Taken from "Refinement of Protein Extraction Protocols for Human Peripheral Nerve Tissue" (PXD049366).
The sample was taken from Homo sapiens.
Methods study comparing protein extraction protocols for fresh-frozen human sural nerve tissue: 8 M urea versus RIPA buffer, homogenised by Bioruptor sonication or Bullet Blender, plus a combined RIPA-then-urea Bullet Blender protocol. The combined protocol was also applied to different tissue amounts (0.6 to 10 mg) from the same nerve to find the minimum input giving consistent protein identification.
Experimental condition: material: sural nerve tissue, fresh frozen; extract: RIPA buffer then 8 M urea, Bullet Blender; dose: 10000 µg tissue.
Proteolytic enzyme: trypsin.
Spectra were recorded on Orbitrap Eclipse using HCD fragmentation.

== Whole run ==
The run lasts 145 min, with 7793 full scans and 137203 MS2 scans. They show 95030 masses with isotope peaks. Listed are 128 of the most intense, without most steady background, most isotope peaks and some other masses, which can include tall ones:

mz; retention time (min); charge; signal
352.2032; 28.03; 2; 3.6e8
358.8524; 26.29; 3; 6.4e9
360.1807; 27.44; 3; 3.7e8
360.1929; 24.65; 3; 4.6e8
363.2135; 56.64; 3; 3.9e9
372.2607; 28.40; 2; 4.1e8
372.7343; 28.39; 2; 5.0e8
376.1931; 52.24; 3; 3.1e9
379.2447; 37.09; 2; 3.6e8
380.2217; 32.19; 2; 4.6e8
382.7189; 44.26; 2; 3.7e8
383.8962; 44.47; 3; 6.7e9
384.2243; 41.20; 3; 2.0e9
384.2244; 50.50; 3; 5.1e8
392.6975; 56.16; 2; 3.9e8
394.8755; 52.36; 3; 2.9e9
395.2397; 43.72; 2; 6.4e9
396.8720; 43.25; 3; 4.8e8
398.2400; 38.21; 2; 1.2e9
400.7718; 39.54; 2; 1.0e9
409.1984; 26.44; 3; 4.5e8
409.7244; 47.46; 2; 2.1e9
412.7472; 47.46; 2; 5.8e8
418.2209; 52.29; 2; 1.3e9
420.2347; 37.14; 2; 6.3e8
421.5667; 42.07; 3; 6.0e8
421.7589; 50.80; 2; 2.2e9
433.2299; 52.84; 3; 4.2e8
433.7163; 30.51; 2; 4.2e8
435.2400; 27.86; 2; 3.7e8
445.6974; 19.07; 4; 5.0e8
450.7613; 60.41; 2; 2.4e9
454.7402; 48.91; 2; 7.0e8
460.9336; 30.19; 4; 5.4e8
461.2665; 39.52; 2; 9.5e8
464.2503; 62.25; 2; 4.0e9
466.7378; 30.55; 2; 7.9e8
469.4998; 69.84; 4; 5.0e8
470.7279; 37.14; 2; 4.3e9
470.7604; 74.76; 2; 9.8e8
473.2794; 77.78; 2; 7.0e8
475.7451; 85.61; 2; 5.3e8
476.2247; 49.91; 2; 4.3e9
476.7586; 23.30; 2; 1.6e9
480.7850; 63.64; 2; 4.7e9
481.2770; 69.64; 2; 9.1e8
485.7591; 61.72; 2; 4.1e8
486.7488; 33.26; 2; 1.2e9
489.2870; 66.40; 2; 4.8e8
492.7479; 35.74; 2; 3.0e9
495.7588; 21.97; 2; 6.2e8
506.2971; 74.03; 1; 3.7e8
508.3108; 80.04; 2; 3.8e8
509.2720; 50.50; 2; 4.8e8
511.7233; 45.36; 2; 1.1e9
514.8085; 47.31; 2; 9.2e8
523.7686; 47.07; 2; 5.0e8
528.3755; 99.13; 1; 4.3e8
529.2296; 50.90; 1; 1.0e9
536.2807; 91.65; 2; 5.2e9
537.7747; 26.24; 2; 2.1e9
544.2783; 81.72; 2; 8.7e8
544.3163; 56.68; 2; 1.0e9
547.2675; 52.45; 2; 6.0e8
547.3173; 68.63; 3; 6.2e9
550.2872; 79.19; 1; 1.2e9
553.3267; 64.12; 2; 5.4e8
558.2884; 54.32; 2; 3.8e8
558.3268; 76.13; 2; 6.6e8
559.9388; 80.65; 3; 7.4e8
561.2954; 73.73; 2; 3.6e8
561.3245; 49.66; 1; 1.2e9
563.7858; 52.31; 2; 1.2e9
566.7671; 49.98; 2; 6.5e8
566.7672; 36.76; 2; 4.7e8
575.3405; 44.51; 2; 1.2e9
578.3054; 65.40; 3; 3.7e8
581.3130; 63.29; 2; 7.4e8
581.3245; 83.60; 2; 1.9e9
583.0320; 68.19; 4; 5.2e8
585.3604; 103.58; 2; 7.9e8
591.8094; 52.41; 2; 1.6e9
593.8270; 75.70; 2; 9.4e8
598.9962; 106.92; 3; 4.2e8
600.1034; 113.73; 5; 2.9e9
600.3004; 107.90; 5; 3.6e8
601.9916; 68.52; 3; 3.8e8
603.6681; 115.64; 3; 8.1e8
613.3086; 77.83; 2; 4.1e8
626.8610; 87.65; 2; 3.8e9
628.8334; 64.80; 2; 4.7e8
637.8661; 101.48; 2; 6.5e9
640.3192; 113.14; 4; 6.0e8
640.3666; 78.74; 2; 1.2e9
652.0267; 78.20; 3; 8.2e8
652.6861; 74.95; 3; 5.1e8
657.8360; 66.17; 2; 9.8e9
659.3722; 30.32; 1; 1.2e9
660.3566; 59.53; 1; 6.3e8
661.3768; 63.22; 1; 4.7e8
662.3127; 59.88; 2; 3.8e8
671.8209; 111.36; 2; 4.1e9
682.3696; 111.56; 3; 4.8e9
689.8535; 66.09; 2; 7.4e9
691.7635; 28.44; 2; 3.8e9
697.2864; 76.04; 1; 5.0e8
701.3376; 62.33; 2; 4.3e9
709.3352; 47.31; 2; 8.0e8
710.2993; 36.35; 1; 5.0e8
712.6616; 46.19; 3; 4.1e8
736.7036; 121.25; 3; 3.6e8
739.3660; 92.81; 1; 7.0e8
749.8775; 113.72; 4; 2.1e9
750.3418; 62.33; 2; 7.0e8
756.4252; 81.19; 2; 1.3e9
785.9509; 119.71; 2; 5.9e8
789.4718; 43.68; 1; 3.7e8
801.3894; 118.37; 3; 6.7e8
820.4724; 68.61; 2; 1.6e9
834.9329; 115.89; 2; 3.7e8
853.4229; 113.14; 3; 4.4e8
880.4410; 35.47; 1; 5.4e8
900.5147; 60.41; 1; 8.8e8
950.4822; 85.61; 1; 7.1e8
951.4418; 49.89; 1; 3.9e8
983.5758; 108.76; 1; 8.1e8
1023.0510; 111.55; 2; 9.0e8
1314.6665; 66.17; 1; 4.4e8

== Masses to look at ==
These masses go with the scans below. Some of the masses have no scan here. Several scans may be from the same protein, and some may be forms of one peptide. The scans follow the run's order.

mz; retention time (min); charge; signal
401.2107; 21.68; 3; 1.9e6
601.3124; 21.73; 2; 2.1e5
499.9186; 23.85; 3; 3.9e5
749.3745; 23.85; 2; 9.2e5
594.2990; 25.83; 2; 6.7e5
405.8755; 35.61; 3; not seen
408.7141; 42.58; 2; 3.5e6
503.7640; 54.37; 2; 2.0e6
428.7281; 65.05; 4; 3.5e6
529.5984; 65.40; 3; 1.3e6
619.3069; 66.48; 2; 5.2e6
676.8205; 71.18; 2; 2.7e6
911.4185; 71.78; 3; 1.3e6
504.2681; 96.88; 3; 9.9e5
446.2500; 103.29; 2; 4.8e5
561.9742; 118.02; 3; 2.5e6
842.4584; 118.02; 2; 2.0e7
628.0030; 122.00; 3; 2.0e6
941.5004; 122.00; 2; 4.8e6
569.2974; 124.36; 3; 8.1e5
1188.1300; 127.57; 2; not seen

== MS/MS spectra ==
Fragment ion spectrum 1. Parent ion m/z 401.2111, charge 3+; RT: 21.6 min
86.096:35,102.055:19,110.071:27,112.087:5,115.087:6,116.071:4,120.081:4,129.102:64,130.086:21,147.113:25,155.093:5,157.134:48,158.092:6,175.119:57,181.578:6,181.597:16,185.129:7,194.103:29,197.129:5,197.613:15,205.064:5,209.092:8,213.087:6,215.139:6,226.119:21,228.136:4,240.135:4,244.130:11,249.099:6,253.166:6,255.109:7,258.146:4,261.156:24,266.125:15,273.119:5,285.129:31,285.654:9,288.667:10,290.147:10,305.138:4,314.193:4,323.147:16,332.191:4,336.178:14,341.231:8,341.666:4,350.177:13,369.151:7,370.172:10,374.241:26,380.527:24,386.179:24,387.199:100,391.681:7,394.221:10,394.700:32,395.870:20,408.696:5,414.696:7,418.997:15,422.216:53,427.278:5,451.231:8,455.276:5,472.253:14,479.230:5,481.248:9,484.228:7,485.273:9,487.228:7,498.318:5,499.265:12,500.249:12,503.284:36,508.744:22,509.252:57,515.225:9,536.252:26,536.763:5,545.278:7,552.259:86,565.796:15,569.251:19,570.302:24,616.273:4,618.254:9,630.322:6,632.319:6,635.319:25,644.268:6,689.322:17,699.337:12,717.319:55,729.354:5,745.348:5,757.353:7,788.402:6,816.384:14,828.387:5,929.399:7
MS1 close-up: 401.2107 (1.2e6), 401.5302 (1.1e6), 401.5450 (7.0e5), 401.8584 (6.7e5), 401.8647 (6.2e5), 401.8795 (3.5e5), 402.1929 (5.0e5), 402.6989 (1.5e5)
Candidates, best first:
1. AIRNDEELNK	99%
Source protein: Histone H2A type 1-B/E (H2AC4, P04908) (or a close relative)
Fragment annotation: 86.10 (imm. L/I), 102.06 (imm. E), 112.09 (imm. R-NH3), 129.10 (y1-H2O), 130.09 (y1-NH3), 147.11 (y1), 157.13 (a2), 185.13 (b2), 244.13 (y2-NH3), 261.16 (y2), 285.65 (b5 2+), 341.23 (b3), 341.67 (b6-NH3 2+), 350.18 (b6 2+), 374.24 (y3), 386.18 (RND internal), 414.70 (b7 2+), 427.28 (a4), 455.28 (b4), 485.27 (y4-H2O), 499.27 (IRND internal), 500.25 (y8-H2O 2+), 503.28 (y4), 509.25 (y8 2+), 515.23 (RNDE internal), 565.80 (y9 2+), 570.30 (b5), 632.32 (y5), 699.34 (b6), 828.39 (b7)

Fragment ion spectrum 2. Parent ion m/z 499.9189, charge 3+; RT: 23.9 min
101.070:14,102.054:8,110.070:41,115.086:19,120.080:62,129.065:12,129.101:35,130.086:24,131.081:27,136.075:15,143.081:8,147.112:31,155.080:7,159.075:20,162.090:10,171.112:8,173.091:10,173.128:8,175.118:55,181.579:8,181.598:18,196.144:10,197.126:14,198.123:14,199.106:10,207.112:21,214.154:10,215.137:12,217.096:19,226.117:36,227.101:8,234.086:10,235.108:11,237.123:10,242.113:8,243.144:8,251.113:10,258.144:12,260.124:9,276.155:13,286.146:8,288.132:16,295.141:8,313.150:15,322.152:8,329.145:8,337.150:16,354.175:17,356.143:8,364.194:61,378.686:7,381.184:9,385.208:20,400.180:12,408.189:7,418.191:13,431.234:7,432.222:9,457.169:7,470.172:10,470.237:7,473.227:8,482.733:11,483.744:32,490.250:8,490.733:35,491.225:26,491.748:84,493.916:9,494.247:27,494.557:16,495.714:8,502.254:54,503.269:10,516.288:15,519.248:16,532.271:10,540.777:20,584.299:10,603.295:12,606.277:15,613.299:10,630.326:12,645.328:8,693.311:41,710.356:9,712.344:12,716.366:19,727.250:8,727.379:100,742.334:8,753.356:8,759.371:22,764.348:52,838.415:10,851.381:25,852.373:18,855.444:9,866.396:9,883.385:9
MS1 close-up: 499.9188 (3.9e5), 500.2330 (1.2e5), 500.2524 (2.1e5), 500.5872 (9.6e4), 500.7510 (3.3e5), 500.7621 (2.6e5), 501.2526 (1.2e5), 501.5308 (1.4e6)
Candidates, best first:
1. SATASPQQPQAQQR	99%
Source protein: Isoform 12 of Sorbin and SH3 domain-containing protein 1 (SORBS1, Q9BX66-12) (or a close relative)
Fragment annotation: 101.07 (imm. Q), 131.08 (a2), 159.08 (b2), 175.12 (y1), 242.11 (b3-H2O), 260.12 (b3), 286.15 (y2-NH3), 313.15 (b4-H2O), 354.18 (PQQ internal), 364.19 (y6 2+), 400.18 (b5-H2O), 418.19 (b5), 431.23 (y3), 483.74 (y8-NH3 2+), 493.92 (parent-H2O 3+), 494.25 (parent-NH3 3+), 532.27 (y9-NH3 2+), 540.78 (y9 2+), 584.30 (y10 2+), 613.30 (y5-NH3), 630.33 (y5), 710.36 (y6-NH3), 727.38 (y6), 753.36 (b8-H2O), 838.42 (y7-NH3), 851.38 (b9-NH3), 855.44 (y7)

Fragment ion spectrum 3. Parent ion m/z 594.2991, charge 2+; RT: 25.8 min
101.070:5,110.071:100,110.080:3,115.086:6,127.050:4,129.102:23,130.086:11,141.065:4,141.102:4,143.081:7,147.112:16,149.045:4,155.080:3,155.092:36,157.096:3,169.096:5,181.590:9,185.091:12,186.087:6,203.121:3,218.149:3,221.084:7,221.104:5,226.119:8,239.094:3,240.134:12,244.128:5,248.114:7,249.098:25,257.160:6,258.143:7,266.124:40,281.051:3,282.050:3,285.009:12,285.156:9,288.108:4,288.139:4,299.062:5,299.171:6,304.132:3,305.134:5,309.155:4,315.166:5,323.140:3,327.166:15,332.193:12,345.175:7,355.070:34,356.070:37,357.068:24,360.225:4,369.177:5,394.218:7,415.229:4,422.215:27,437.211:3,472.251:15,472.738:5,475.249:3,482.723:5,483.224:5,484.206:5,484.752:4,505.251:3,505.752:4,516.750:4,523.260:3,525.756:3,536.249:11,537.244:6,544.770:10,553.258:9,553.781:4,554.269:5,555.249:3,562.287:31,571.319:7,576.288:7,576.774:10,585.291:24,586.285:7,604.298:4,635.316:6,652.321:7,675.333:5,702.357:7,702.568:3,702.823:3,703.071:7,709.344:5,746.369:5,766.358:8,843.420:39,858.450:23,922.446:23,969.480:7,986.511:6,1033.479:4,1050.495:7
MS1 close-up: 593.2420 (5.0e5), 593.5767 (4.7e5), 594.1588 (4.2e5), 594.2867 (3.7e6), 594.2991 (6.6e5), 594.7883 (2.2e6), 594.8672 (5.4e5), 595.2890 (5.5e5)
Candidates, best first:
1. AATTPAAEDAAAK	99%
Source protein: Neuromodulin (GAP43, P17677)
Fragment annotation: 115.09 (a2), 129.10 (y1-H2O), 130.09 (y1-NH3), 143.08 (b2), 147.11 (y1), 218.15 (y2), 226.12 (b3-H2O), 240.13 (PAA internal), 244.13 (b3), 327.17 (b4-H2O), 345.18 (b4), 360.23 (y4), 369.18 (PAAE internal), 422.22 (y9 2+), 472.74 (y10 2+), 475.25 (y5), 484.21 (PAAED internal), 523.26 (y11 2+), 585.29 (parent-H2O 2+), 586.29 (y6-H2O), 604.30 (y6), 675.33 (y7), 746.37 (y8), 843.42 (y9)

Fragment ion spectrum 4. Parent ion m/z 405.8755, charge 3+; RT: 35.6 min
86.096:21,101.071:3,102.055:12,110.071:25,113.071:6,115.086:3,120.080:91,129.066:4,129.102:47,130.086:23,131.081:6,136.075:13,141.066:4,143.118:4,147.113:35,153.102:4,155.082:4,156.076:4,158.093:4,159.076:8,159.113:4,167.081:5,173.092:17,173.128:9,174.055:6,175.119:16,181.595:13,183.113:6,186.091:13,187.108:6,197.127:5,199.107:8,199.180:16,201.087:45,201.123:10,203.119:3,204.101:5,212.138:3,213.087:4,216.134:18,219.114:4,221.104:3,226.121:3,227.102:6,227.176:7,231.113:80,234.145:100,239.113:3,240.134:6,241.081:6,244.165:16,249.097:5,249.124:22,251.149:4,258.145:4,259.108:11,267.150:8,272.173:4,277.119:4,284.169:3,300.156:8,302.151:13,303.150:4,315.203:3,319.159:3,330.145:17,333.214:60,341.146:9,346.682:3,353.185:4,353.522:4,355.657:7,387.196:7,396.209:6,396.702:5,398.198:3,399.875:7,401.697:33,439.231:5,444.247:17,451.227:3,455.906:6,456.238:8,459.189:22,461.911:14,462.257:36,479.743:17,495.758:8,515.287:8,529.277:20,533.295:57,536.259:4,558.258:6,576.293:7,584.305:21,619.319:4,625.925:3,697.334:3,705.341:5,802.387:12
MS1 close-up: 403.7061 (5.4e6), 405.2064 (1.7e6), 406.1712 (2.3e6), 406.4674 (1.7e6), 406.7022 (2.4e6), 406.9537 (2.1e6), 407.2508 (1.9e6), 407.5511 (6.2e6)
Candidates, best first:
1. GTVGVPEHTYR	90%
Source protein: Thy-1 membrane glycoprotein (THY1, P04216)
Fragment annotation: 102.06 (imm. E), 110.07 (imm. H), 131.08 (a2), 136.08 (imm. Y), 141.07 (b2-H2O), 158.09 (y1-NH3), 159.08 (b2), 175.12 (y1), 240.13 (b3-H2O), 258.15 (b3), 353.19 (y9 3+), 353.52 (y9 3+ iso1), 399.88 (parent-H2O 3+), 401.70 (y6 2+), 439.23 (y3), 451.23 (y7 2+), 479.74 (y8 2+), 529.28 (y9 2+), 576.29 (y4), 705.34 (y5), 802.39 (y6)

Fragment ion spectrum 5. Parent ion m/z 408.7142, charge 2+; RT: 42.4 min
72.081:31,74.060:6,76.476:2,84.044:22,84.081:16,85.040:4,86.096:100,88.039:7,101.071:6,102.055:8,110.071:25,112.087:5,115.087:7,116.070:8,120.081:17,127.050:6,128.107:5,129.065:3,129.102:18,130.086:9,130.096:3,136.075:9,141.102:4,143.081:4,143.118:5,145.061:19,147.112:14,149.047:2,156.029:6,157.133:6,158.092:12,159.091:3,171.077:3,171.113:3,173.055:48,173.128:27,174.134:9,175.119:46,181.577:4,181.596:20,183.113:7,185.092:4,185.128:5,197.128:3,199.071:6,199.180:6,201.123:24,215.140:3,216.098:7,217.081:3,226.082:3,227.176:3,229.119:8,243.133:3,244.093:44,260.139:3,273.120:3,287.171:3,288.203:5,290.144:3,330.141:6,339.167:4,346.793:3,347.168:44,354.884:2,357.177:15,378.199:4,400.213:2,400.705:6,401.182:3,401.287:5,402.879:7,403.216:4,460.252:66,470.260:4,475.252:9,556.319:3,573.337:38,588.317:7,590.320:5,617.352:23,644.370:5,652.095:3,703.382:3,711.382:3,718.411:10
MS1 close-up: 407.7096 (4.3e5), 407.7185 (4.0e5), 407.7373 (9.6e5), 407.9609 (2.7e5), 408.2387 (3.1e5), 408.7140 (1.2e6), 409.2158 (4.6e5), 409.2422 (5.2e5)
Candidates, best first:
1. DGALLGDR	99%
Source protein: Eukaryotic translation initiation factor 4H (EIF4H, Q15056)
Fragment annotation: 86.10 (imm. L/I), 88.04 (a1), 101.07 (GA-CO internal), 112.09 (imm. R-NH3), 129.07 (GA internal), 143.12 (LG-CO internal), 145.06 (a2), 157.13 (AL-CO internal), 158.09 (y1-NH3), 171.11 (LG internal), 173.06 (b2), 175.12 (y1), 185.13 (AL internal), 199.18 (LL-CO internal), 216.10 (a3), 226.08 (b3-H2O), 227.18 (LL internal), 244.09 (b3), 273.12 (y2-NH3), 287.17 (y5 2+), 290.14 (y2), 330.14 (y3-NH3), 339.17 (b4-H2O), 347.17 (y3), 357.18 (b4), 460.25 (y4), 470.26 (b5), 573.34 (y5), 644.37 (y6)

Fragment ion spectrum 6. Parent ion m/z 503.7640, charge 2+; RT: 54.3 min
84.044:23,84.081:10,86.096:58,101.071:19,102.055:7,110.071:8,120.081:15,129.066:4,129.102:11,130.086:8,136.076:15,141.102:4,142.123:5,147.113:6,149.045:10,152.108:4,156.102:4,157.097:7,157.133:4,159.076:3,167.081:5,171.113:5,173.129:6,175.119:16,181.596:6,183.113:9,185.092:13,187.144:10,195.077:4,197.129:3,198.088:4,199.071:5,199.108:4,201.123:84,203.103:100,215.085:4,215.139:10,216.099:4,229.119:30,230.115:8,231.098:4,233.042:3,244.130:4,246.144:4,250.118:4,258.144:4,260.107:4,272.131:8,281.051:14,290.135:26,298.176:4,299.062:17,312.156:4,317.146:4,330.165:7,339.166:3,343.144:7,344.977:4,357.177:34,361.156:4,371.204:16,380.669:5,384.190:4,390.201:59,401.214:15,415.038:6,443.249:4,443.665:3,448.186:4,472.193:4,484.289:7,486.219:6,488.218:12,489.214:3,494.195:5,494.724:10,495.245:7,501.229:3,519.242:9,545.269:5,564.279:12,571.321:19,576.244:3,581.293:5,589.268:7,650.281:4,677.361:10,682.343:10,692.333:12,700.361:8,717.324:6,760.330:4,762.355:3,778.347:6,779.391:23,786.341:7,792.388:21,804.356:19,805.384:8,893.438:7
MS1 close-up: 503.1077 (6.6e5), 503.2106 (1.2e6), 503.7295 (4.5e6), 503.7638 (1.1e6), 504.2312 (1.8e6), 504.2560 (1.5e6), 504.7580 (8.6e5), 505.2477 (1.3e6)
Candidates, best first:
1. LTDLYPER	90%
Source protein: Septin-2 (SEPTIN2, Q15019)
Fragment annotation: 84.04 (imm. E-H2O), 86.10 (imm. L/I), 102.06 (imm. E), 136.08 (imm. Y), 175.12 (y1), 187.14 (a2), 197.13 (b2-H2O), 215.14 (b2), 312.16 (b3-H2O), 330.17 (b3), 384.19 (y3-NH3), 401.21 (y3), 443.25 (b4), 495.25 (parent-NH3 2+), 564.28 (y4), 677.36 (y5), 792.39 (y6), 893.44 (y7)

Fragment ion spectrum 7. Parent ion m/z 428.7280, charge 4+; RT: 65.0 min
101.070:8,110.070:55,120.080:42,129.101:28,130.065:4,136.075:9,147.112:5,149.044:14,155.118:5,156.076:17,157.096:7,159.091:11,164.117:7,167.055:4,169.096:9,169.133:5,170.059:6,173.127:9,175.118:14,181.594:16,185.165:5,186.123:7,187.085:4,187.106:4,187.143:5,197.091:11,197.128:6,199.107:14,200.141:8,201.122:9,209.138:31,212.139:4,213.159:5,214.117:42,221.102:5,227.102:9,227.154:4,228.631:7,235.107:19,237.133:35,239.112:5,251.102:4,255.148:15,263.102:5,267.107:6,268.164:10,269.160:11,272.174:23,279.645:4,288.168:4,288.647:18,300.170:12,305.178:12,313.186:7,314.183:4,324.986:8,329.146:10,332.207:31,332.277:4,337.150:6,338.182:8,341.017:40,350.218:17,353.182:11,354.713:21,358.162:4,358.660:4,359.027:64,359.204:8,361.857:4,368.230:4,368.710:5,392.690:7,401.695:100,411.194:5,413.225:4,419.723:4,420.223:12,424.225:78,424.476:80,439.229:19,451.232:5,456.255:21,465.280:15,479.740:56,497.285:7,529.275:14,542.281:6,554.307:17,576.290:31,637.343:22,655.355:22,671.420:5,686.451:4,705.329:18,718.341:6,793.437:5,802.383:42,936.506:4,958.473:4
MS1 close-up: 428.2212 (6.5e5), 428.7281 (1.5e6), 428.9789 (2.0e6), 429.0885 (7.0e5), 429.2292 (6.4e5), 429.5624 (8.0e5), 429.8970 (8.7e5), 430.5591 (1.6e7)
Against scan 4, the neutral mass is about 496.28 Da heavier. Shared peaks include that scan's y4, y5, y6, y6 2+, y7 2+, y8 2+, y9 2+ and y9 3+. Moved by the same mass: that scan's b2 to 655.36 (b6 here).
Candidates, best first:
1. HVLFGTVGVPEHTYR	99%
Source protein: Thy-1 membrane glycoprotein (THY1, P04216)
Fragment annotation: 110.07 (imm. H), 120.08 (imm. F), 129.10 (VG-CO internal), 136.08 (imm. Y), 157.10 (VG internal), 169.13 (VP-CO internal), 173.13 (TV-CO internal), 175.12 (y1), 185.17 (VL-CO internal), 197.13 (VP internal), 199.11 (PE-CO internal), 201.12 (TV internal), 209.14 (a2), 213.16 (VL internal), 221.10 (HT-H2O internal), 227.10 (PE internal), 237.13 (b2), 239.11 (HT internal), 267.11 (EH internal), 279.65 (y4-H2O 2+), 288.65 (y4 2+), 332.21 (b3-H2O), 338.18 (y2), 350.22 (b3), 353.18 (y9 3+), 368.71 (b7-H2O 2+), 392.69 (y6-H2O 2+), 401.70 (y6 2+), 424.23 (parent-H2O 4+), 424.48 (parent-NH3 4+), 439.23 (y3), 451.23 (y7 2+), 479.74 (y8 2+), 497.29 (b4), 529.28 (y9 2+), 554.31 (b5), 576.29 (y4), 637.34 (b12 2+), 655.36 (b6), 705.33 (y5), 793.44 (b8-H2O), 802.38 (y6), 958.47 (y8)

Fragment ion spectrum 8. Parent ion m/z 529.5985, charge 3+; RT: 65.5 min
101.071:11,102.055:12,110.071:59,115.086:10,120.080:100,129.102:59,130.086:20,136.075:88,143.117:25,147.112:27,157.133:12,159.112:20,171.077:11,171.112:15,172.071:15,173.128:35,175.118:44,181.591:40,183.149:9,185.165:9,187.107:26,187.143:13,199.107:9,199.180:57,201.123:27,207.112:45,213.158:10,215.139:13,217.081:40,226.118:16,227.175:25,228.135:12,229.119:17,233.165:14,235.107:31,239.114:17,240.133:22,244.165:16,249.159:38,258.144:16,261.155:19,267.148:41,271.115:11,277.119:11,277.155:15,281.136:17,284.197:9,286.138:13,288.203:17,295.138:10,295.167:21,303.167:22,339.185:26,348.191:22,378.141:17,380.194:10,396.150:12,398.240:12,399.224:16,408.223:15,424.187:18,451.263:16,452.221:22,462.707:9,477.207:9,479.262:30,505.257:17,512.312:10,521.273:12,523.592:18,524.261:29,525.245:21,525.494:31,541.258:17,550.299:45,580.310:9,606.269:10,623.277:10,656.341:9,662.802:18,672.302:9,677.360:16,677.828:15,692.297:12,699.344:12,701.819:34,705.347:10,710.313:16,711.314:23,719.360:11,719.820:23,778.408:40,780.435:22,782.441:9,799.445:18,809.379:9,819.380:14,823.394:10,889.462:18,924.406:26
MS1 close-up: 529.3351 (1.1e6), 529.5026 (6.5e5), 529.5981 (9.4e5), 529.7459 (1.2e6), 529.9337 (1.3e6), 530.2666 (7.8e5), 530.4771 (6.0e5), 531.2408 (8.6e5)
Candidates, best first:
1. EEHVQSVDIAAFNK	99%
Source protein: Elongation factor 1-delta (EEF1D, P29692)
Fragment annotation: 101.07 (imm. Q), 102.06 (a1), 110.07 (imm. H), 120.08 (imm. F), 129.10 (y1-H2O), 130.09 (y1-NH3), 147.11 (y1), 240.13 (y4 2+), 261.16 (y2), 378.14 (b3-H2O), 396.15 (b3), 399.22 (VDIA internal), 408.22 (y3), 452.22 (HVQS internal), 462.71 (b8 2+), 477.21 (b4-H2O), 479.26 (y4), 523.59 (parent-H2O 3+), 550.30 (y5), 623.28 (b5), 656.34 (y12-NH3 2+), 692.30 (b6-H2O), 710.31 (b6), 778.41 (y7), 809.38 (b7), 924.41 (b8)

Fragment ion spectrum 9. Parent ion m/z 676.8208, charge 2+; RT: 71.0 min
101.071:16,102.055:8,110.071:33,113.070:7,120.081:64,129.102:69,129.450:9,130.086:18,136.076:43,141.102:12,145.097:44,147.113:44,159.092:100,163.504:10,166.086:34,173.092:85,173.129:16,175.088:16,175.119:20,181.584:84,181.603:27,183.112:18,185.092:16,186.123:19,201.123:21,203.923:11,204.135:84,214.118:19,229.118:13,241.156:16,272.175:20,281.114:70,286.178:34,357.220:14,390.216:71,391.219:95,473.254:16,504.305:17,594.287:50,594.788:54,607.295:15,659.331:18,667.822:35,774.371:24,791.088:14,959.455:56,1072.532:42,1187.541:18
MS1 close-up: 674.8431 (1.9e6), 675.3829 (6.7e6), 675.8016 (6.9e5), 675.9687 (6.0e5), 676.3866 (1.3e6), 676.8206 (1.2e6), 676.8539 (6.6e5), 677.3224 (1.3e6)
Candidates, best first:
1. KLDTNSDGQLDF	99%
Source protein: Protein S100-A11 (S100A11, P31949)
Fragment annotation: 101.07 (imm. Q), 120.08 (imm. F), 166.09 (y1), 281.11 (y2), 357.22 (b3), 594.29 (b11 2+), 594.79 (b11 2+ iso1), 659.33 (b6), 667.82 (parent-H2O 2+), 774.37 (b7), 959.46 (b9), 1072.53 (b10), 1187.54 (b11)

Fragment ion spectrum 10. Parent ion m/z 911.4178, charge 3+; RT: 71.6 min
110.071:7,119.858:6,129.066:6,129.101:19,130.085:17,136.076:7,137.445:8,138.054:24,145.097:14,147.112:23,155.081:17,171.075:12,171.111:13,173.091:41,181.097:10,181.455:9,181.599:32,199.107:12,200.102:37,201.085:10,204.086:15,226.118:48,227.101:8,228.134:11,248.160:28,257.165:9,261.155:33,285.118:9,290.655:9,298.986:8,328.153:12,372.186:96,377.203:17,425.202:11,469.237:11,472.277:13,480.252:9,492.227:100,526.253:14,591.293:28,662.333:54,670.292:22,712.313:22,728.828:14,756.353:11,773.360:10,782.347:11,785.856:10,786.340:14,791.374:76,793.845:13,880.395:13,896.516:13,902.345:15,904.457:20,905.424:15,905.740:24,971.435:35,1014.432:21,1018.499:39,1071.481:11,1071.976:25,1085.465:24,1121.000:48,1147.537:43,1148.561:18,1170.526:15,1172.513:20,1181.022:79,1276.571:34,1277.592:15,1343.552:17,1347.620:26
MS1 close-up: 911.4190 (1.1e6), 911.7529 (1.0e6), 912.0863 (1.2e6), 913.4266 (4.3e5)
Candidates, best first:
1. ATAQPPTETGESSQAEENIEAVDETK	99%
Source protein: Neuromodulin (GAP43, P17677)
Fragment annotation: 129.10 (y1-H2O), 130.09 (y1-NH3), 145.10 (a2), 147.11 (y1), 155.08 (b2-H2O), 171.11 (AV internal), 173.09 (b2), 181.10 (PT-H2O internal), 199.11 (PT internal), 200.10 (AQ internal), 201.09 (AE internal), 226.12 (b3-H2O), 228.13 (NI internal), 248.16 (y2), 372.19 (b4), 377.20 (y3), 425.20 (PPTE internal), 469.24 (b5), 492.23 (y4), 591.29 (y5), 662.33 (y6), 773.36 (y7-H2O), 791.37 (y7), 880.40 (b9-NH3), 904.46 (y8), 905.74 (parent-NH3 3+), 1018.50 (y9), 1147.54 (y10), 1170.53 (b12), 1172.51 (y22-NH3 2+), 1181.02 (y22 2+), 1276.57 (y11), 1347.62 (y12)

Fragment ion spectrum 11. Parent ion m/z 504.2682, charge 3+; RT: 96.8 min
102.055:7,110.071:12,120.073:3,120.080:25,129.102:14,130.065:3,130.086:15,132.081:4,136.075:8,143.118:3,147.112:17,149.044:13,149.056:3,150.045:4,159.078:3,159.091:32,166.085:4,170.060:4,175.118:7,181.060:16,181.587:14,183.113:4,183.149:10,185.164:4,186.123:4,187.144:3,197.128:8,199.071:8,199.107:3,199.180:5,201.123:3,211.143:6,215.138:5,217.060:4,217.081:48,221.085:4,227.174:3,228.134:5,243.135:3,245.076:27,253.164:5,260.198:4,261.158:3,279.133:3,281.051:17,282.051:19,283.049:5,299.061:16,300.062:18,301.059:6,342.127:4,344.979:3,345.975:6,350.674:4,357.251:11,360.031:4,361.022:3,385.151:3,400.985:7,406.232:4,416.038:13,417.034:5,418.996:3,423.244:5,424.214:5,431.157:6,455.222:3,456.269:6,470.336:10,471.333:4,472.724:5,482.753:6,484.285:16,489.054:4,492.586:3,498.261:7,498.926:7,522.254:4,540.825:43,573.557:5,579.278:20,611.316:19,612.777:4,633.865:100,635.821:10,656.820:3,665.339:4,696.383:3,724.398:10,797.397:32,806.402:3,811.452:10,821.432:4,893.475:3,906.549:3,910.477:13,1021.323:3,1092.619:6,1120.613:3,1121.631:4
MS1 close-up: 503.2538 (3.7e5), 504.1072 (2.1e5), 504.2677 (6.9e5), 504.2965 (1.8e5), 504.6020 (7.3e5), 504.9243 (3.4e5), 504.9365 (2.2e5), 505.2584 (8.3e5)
Candidates, best first:
1. DEWLRPEDLPIK	99%
Source protein: Serine--tRNA ligase, cytoplasmic (SARS1, P49591)
Fragment annotation: 102.06 (imm. E), 129.10 (y1-H2O), 130.09 (y1-NH3), 147.11 (y1), 159.09 (imm. W), 183.15 (LP-CO internal), 211.14 (LP internal), 217.08 (a2), 245.08 (b2), 260.20 (y2), 350.67 (b5 2+), 357.25 (y3), 406.23 (y7 2+), 431.16 (b3), 456.27 (WLR internal), 470.34 (y4), 484.29 (y8 2+), 498.26 (parent-H2O 3+), 540.83 (y9 2+), 633.87 (y10 2+), 797.40 (b6), 811.45 (y7)

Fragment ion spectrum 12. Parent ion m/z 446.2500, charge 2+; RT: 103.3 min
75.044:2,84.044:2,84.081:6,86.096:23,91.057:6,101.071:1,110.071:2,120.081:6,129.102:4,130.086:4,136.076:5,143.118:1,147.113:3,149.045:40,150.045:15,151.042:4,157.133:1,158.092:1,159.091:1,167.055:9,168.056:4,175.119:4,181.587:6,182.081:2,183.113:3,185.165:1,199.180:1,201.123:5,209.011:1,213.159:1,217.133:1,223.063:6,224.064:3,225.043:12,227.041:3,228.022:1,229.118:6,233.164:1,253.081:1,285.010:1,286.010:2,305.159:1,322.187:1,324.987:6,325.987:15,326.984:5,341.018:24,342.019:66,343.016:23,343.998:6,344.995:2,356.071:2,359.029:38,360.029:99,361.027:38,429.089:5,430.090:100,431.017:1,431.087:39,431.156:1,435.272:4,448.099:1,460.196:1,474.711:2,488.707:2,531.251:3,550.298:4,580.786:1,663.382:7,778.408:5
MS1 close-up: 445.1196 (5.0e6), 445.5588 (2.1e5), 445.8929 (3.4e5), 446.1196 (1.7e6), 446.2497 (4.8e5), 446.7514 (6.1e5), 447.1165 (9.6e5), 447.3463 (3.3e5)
Candidates, best first:
1. LDLDLFR	90%
Source protein: Serine--tRNA ligase, cytoplasmic (SARS1, P49591)
Fragment annotation: 86.10 (imm. L/I), 120.08 (imm. F), 158.09 (y1-NH3), 175.12 (y1), 201.12 (a2), 229.12 (b2), 305.16 (y2-NH3), 322.19 (y2), 435.27 (y3), 550.30 (y4), 663.38 (y5), 778.41 (y6)

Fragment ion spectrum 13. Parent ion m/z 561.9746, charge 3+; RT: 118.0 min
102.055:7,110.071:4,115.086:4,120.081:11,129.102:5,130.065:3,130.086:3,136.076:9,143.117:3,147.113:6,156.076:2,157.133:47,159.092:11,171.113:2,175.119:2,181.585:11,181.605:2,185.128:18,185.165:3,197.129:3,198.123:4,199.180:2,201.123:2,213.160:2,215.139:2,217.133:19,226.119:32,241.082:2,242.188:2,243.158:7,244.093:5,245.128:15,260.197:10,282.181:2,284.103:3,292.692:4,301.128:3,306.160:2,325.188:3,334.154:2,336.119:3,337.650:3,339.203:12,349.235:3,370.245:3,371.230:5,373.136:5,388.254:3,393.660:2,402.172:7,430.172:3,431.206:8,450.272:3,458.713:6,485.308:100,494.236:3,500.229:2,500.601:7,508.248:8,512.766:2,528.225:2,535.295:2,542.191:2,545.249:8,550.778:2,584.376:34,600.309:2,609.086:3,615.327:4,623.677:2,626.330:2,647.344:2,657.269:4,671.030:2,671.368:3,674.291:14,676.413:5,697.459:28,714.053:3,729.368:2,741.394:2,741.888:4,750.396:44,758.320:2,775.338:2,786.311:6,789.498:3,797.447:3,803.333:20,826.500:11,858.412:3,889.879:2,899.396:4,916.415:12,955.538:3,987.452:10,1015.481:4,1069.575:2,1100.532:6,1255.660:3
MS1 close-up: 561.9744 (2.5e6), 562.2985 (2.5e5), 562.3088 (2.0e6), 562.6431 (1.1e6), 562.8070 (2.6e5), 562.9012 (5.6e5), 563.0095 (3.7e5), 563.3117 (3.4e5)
Candidates, best first:
1. ALPFWNEEIVPQIK	99%
Source protein: Phosphoglycerate mutase 1 (PGAM1, P18669) (or a close relative)
Fragment annotation: 102.06 (imm. E), 120.08 (imm. F), 129.10 (y1-H2O), 130.09 (y1-NH3), 147.11 (y1), 157.13 (a2), 159.09 (imm. W), 185.13 (b2), 185.17 (IV-CO internal), 197.13 (VP internal), 198.12 (PQ-CO internal), 213.16 (IV internal), 217.13 (PF-CO internal), 226.12 (PQ internal), 242.19 (y2-H2O), 243.16 (y4 2+), 244.09 (NE internal), 245.13 (PF internal), 260.20 (y2), 282.18 (b3), 292.69 (y5 2+), 301.13 (WN internal), 306.16 (FW-CO internal), 325.19 (VPQ internal), 334.15 (FW internal), 339.20 (PQI internal), 349.24 (y6 2+), 370.25 (y3-H2O), 371.23 (y3-NH3), 373.14 (NEE internal), 388.25 (y3), 430.17 (WNE internal), 431.21 (PFW internal), 485.31 (y4), 500.60 (y12 3+), 535.30 (y9 2+), 545.25 (PFWN internal), 584.38 (y5), 615.33 (b5), 674.29 (PFWNE internal), 697.46 (y6), 729.37 (b6), 741.39 (y12-H2O 2+), 741.89 (y12-NH3 2+), 750.40 (y12 2+), 803.33 (PFWNEE internal), 826.50 (y7), 858.41 (b7), 955.54 (y8), 987.45 (b8), 1069.58 (y9), 1100.53 (b9), 1255.66 (y10)

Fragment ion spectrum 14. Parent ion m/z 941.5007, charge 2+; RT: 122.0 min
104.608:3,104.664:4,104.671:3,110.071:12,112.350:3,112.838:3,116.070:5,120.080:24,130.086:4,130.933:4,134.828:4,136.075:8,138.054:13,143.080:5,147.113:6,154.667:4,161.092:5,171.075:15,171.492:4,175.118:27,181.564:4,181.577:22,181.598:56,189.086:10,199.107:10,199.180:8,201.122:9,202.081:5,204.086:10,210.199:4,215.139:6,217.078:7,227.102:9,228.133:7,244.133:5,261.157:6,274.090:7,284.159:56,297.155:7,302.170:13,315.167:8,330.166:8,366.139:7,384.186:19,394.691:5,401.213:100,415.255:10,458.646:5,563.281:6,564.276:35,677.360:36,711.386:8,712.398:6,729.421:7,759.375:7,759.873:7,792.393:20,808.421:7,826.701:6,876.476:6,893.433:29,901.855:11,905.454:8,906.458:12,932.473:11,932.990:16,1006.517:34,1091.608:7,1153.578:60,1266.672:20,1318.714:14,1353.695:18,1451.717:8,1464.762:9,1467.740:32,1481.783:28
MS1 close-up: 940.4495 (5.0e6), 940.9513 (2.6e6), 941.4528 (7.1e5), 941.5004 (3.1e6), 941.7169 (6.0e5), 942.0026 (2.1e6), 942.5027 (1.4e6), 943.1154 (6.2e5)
Compared with scan 6, the neutral mass is about 875.47 Da heavier. Recurring here: that scan's y1, y3, y4, y5, y6 and y7. Shifted by that mass: scan 6's b4 to 1318.71 (b12 here).
Candidates, best first:
1. STLINSLFLTDLYPER	99%
Source protein: Septin-2 (SEPTIN2, Q15019)
Fragment annotation: 120.08 (imm. F), 136.08 (imm. Y), 161.09 (a2), 171.08 (b2-H2O), 175.12 (y1), 189.09 (b2), 199.11 (PE-CO internal), 201.12 (SL internal), 202.08 (NS internal), 215.14 (TL internal), 227.10 (PE internal), 228.13 (IN internal), 261.16 (LF internal), 284.16 (b3-H2O), 297.16 (INS-H2O internal), 302.17 (b3), 315.17 (INS internal), 330.17 (LTD internal), 384.19 (y3-NH3), 401.21 (y3), 415.26 (b4), 564.28 (y4), 677.36 (y5), 792.39 (y6), 876.48 (b8), 893.43 (y7), 932.99 (parent-NH3 2+), 1006.52 (y8), 1153.58 (y9), 1266.67 (y10), 1318.71 (b12), 1353.70 (y11), 1464.76 (b13-NH3), 1467.74 (y12), 1481.78 (b13)

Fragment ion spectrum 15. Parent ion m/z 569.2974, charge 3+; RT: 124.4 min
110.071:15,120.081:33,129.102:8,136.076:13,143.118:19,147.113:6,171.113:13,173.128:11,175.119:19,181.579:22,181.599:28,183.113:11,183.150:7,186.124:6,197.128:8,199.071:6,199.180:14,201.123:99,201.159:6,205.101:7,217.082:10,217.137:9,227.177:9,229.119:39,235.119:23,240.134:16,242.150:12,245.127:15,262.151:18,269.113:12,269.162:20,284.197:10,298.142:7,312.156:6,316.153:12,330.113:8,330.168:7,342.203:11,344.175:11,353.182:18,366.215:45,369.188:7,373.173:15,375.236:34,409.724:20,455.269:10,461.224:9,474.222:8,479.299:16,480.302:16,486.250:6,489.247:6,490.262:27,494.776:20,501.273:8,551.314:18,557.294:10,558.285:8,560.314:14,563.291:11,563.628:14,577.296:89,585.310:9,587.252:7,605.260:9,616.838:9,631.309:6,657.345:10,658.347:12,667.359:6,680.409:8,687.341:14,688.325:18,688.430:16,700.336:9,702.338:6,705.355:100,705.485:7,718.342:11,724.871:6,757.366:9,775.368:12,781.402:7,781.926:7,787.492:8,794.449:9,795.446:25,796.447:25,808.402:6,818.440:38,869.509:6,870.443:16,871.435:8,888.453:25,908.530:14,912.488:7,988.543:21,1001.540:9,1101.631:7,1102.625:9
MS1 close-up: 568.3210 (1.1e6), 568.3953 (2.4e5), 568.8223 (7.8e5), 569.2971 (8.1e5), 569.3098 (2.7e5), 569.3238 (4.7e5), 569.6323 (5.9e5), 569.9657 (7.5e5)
Candidates, best first:
1. GSLDTMLGLLQSDLSR	99%
Source protein: Transforming growth factor beta-1-induced transcript 1 protein (TGFB1I1, O43294)
Fragment annotation: 143.12 (LG-CO internal), 171.11 (LG internal), 173.13 (SL-CO internal), 175.12 (y1), 183.11 (SL-H2O internal), 199.07 (DT-H2O internal), 199.18 (LL-CO internal), 201.12 (SL internal), 217.08 (DT internal), 227.18 (LL internal), 229.12 (LD internal), 240.13 (b3-H2O), 242.15 (LQ internal), 245.13 (y2-NH3), 262.15 (y2), 284.20 (LGL internal), 298.14 (SLD-H2O internal), 312.16 (LDT-H2O internal), 316.15 (SLD internal), 330.17 (LDT internal), 344.18 (y6-H2O 2+), 353.18 (y6 2+), 373.17 (b4), 375.24 (y3), 409.72 (y7 2+), 474.22 (b5), 490.26 (y4), 494.78 (y9 2+), 551.31 (y10 2+), 563.29 (parent-H2O 3+), 563.63 (parent-NH3 3+), 577.30 (y5), 587.25 (b6-H2O), 605.26 (b6), 616.84 (y11 2+), 667.36 (y12 2+), 687.34 (y6-H2O), 688.33 (y6-NH3), 700.34 (b7-H2O), 705.36 (y6), 718.34 (b7), 724.87 (y13 2+), 757.37 (b8-H2O), 775.37 (b8), 818.44 (y7), 870.44 (b9-H2O), 888.45 (b9), 988.54 (y9), 1001.54 (b10), 1101.63 (y10), 1102.63 (y10 iso1)

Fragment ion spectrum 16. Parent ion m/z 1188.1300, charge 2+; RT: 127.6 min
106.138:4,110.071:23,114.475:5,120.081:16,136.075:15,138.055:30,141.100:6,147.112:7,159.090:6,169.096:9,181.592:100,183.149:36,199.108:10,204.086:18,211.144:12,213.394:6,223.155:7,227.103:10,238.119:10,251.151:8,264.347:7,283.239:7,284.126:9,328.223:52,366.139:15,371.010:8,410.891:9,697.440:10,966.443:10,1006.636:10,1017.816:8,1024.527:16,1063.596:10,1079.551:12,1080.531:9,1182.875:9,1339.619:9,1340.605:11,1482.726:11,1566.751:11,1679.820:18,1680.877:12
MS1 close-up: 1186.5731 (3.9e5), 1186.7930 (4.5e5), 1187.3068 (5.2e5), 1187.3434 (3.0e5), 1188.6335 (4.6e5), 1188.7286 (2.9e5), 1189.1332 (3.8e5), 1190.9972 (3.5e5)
Candidates, best first:
1. HLEGLSEEAIMELNLPTGIPIV	90%
Source protein: Phosphoglycerate mutase 1 (PGAM1, P18669)
Fragment annotation: 110.07 (imm. H), 223.16 (a2), 251.15 (b2), 328.22 (y3), 966.44 (b9), 1024.53 (b19 2+), 1079.55 (b10), 1339.62 (b12), 1566.75 (b14), 1679.82 (b15)

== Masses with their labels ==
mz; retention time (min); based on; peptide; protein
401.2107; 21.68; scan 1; AIRNDEELNK; H2AC4 (or a close relative)
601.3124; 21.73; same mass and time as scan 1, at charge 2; AIRNDEELNK; H2AC4 (or a close relative)
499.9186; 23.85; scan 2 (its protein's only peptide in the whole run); SATASPQQPQAQQR; SORBS1 (or a close relative) (rests on one peptide)
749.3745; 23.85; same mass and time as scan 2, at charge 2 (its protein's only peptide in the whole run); SATASPQQPQAQQR; SORBS1 (or a close relative) (rests on one peptide)
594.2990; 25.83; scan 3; AATTPAAEDAAAK; GAP43
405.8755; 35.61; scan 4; GTVGVPEHTYR; THY1
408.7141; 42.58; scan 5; DGALLGDR; EIF4H
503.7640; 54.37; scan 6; LTDLYPER; SEPTIN2
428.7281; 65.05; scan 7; HVLFGTVGVPEHTYR; THY1
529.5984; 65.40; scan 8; EEHVQSVDIAAFNK; EEF1D
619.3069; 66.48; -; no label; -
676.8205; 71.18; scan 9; KLDTNSDGQLDF; S100A11
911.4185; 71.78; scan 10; ATAQPPTETGESSQAEENIEAVDETK; GAP43
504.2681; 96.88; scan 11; DEWLRPEDLPIK; SARS1
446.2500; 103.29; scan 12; LDLDLFR; SARS1
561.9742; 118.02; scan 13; ALPFWNEEIVPQIK; PGAM1 (or a close relative)
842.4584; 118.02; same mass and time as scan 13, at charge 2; ALPFWNEEIVPQIK; PGAM1 (or a close relative)
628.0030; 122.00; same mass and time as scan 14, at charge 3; STLINSLFLTDLYPER; SEPTIN2
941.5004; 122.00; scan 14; STLINSLFLTDLYPER; SEPTIN2
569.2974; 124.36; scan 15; GSLDTMLGLLQSDLSR; TGFB1I1
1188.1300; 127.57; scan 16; HLEGLSEEAIMELNLPTGIPIV; PGAM1

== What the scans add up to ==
- Scans 3 and 10: 2 peptides of Neuromodulin (GAP43, P17677). These scans cover residues 178-216 of its 238 residues.
- Scans 4 and 7: 2 peptides of Thy-1 membrane glycoprotein (THY1, P04216). These scans cover residues 61-75 of its 161 residues.
- Scans 6 and 14: 2 peptides of Septin-2 (SEPTIN2, Q15019). These scans cover residues 51-66 of its 361 residues.
- Scans 11 and 12: 2 peptides of Serine--tRNA ligase, cytoplasmic (SARS1, P49591). These scans cover residues 3-9 and 282-293 of its 514 residues.
- Scans 13 and 16: 2 peptides of Phosphoglycerate mutase 1 (PGAM1, P18669). These scans cover residues 163-176 and 196-217 of its 254 residues. 1 of the peptides could also come from a close relative.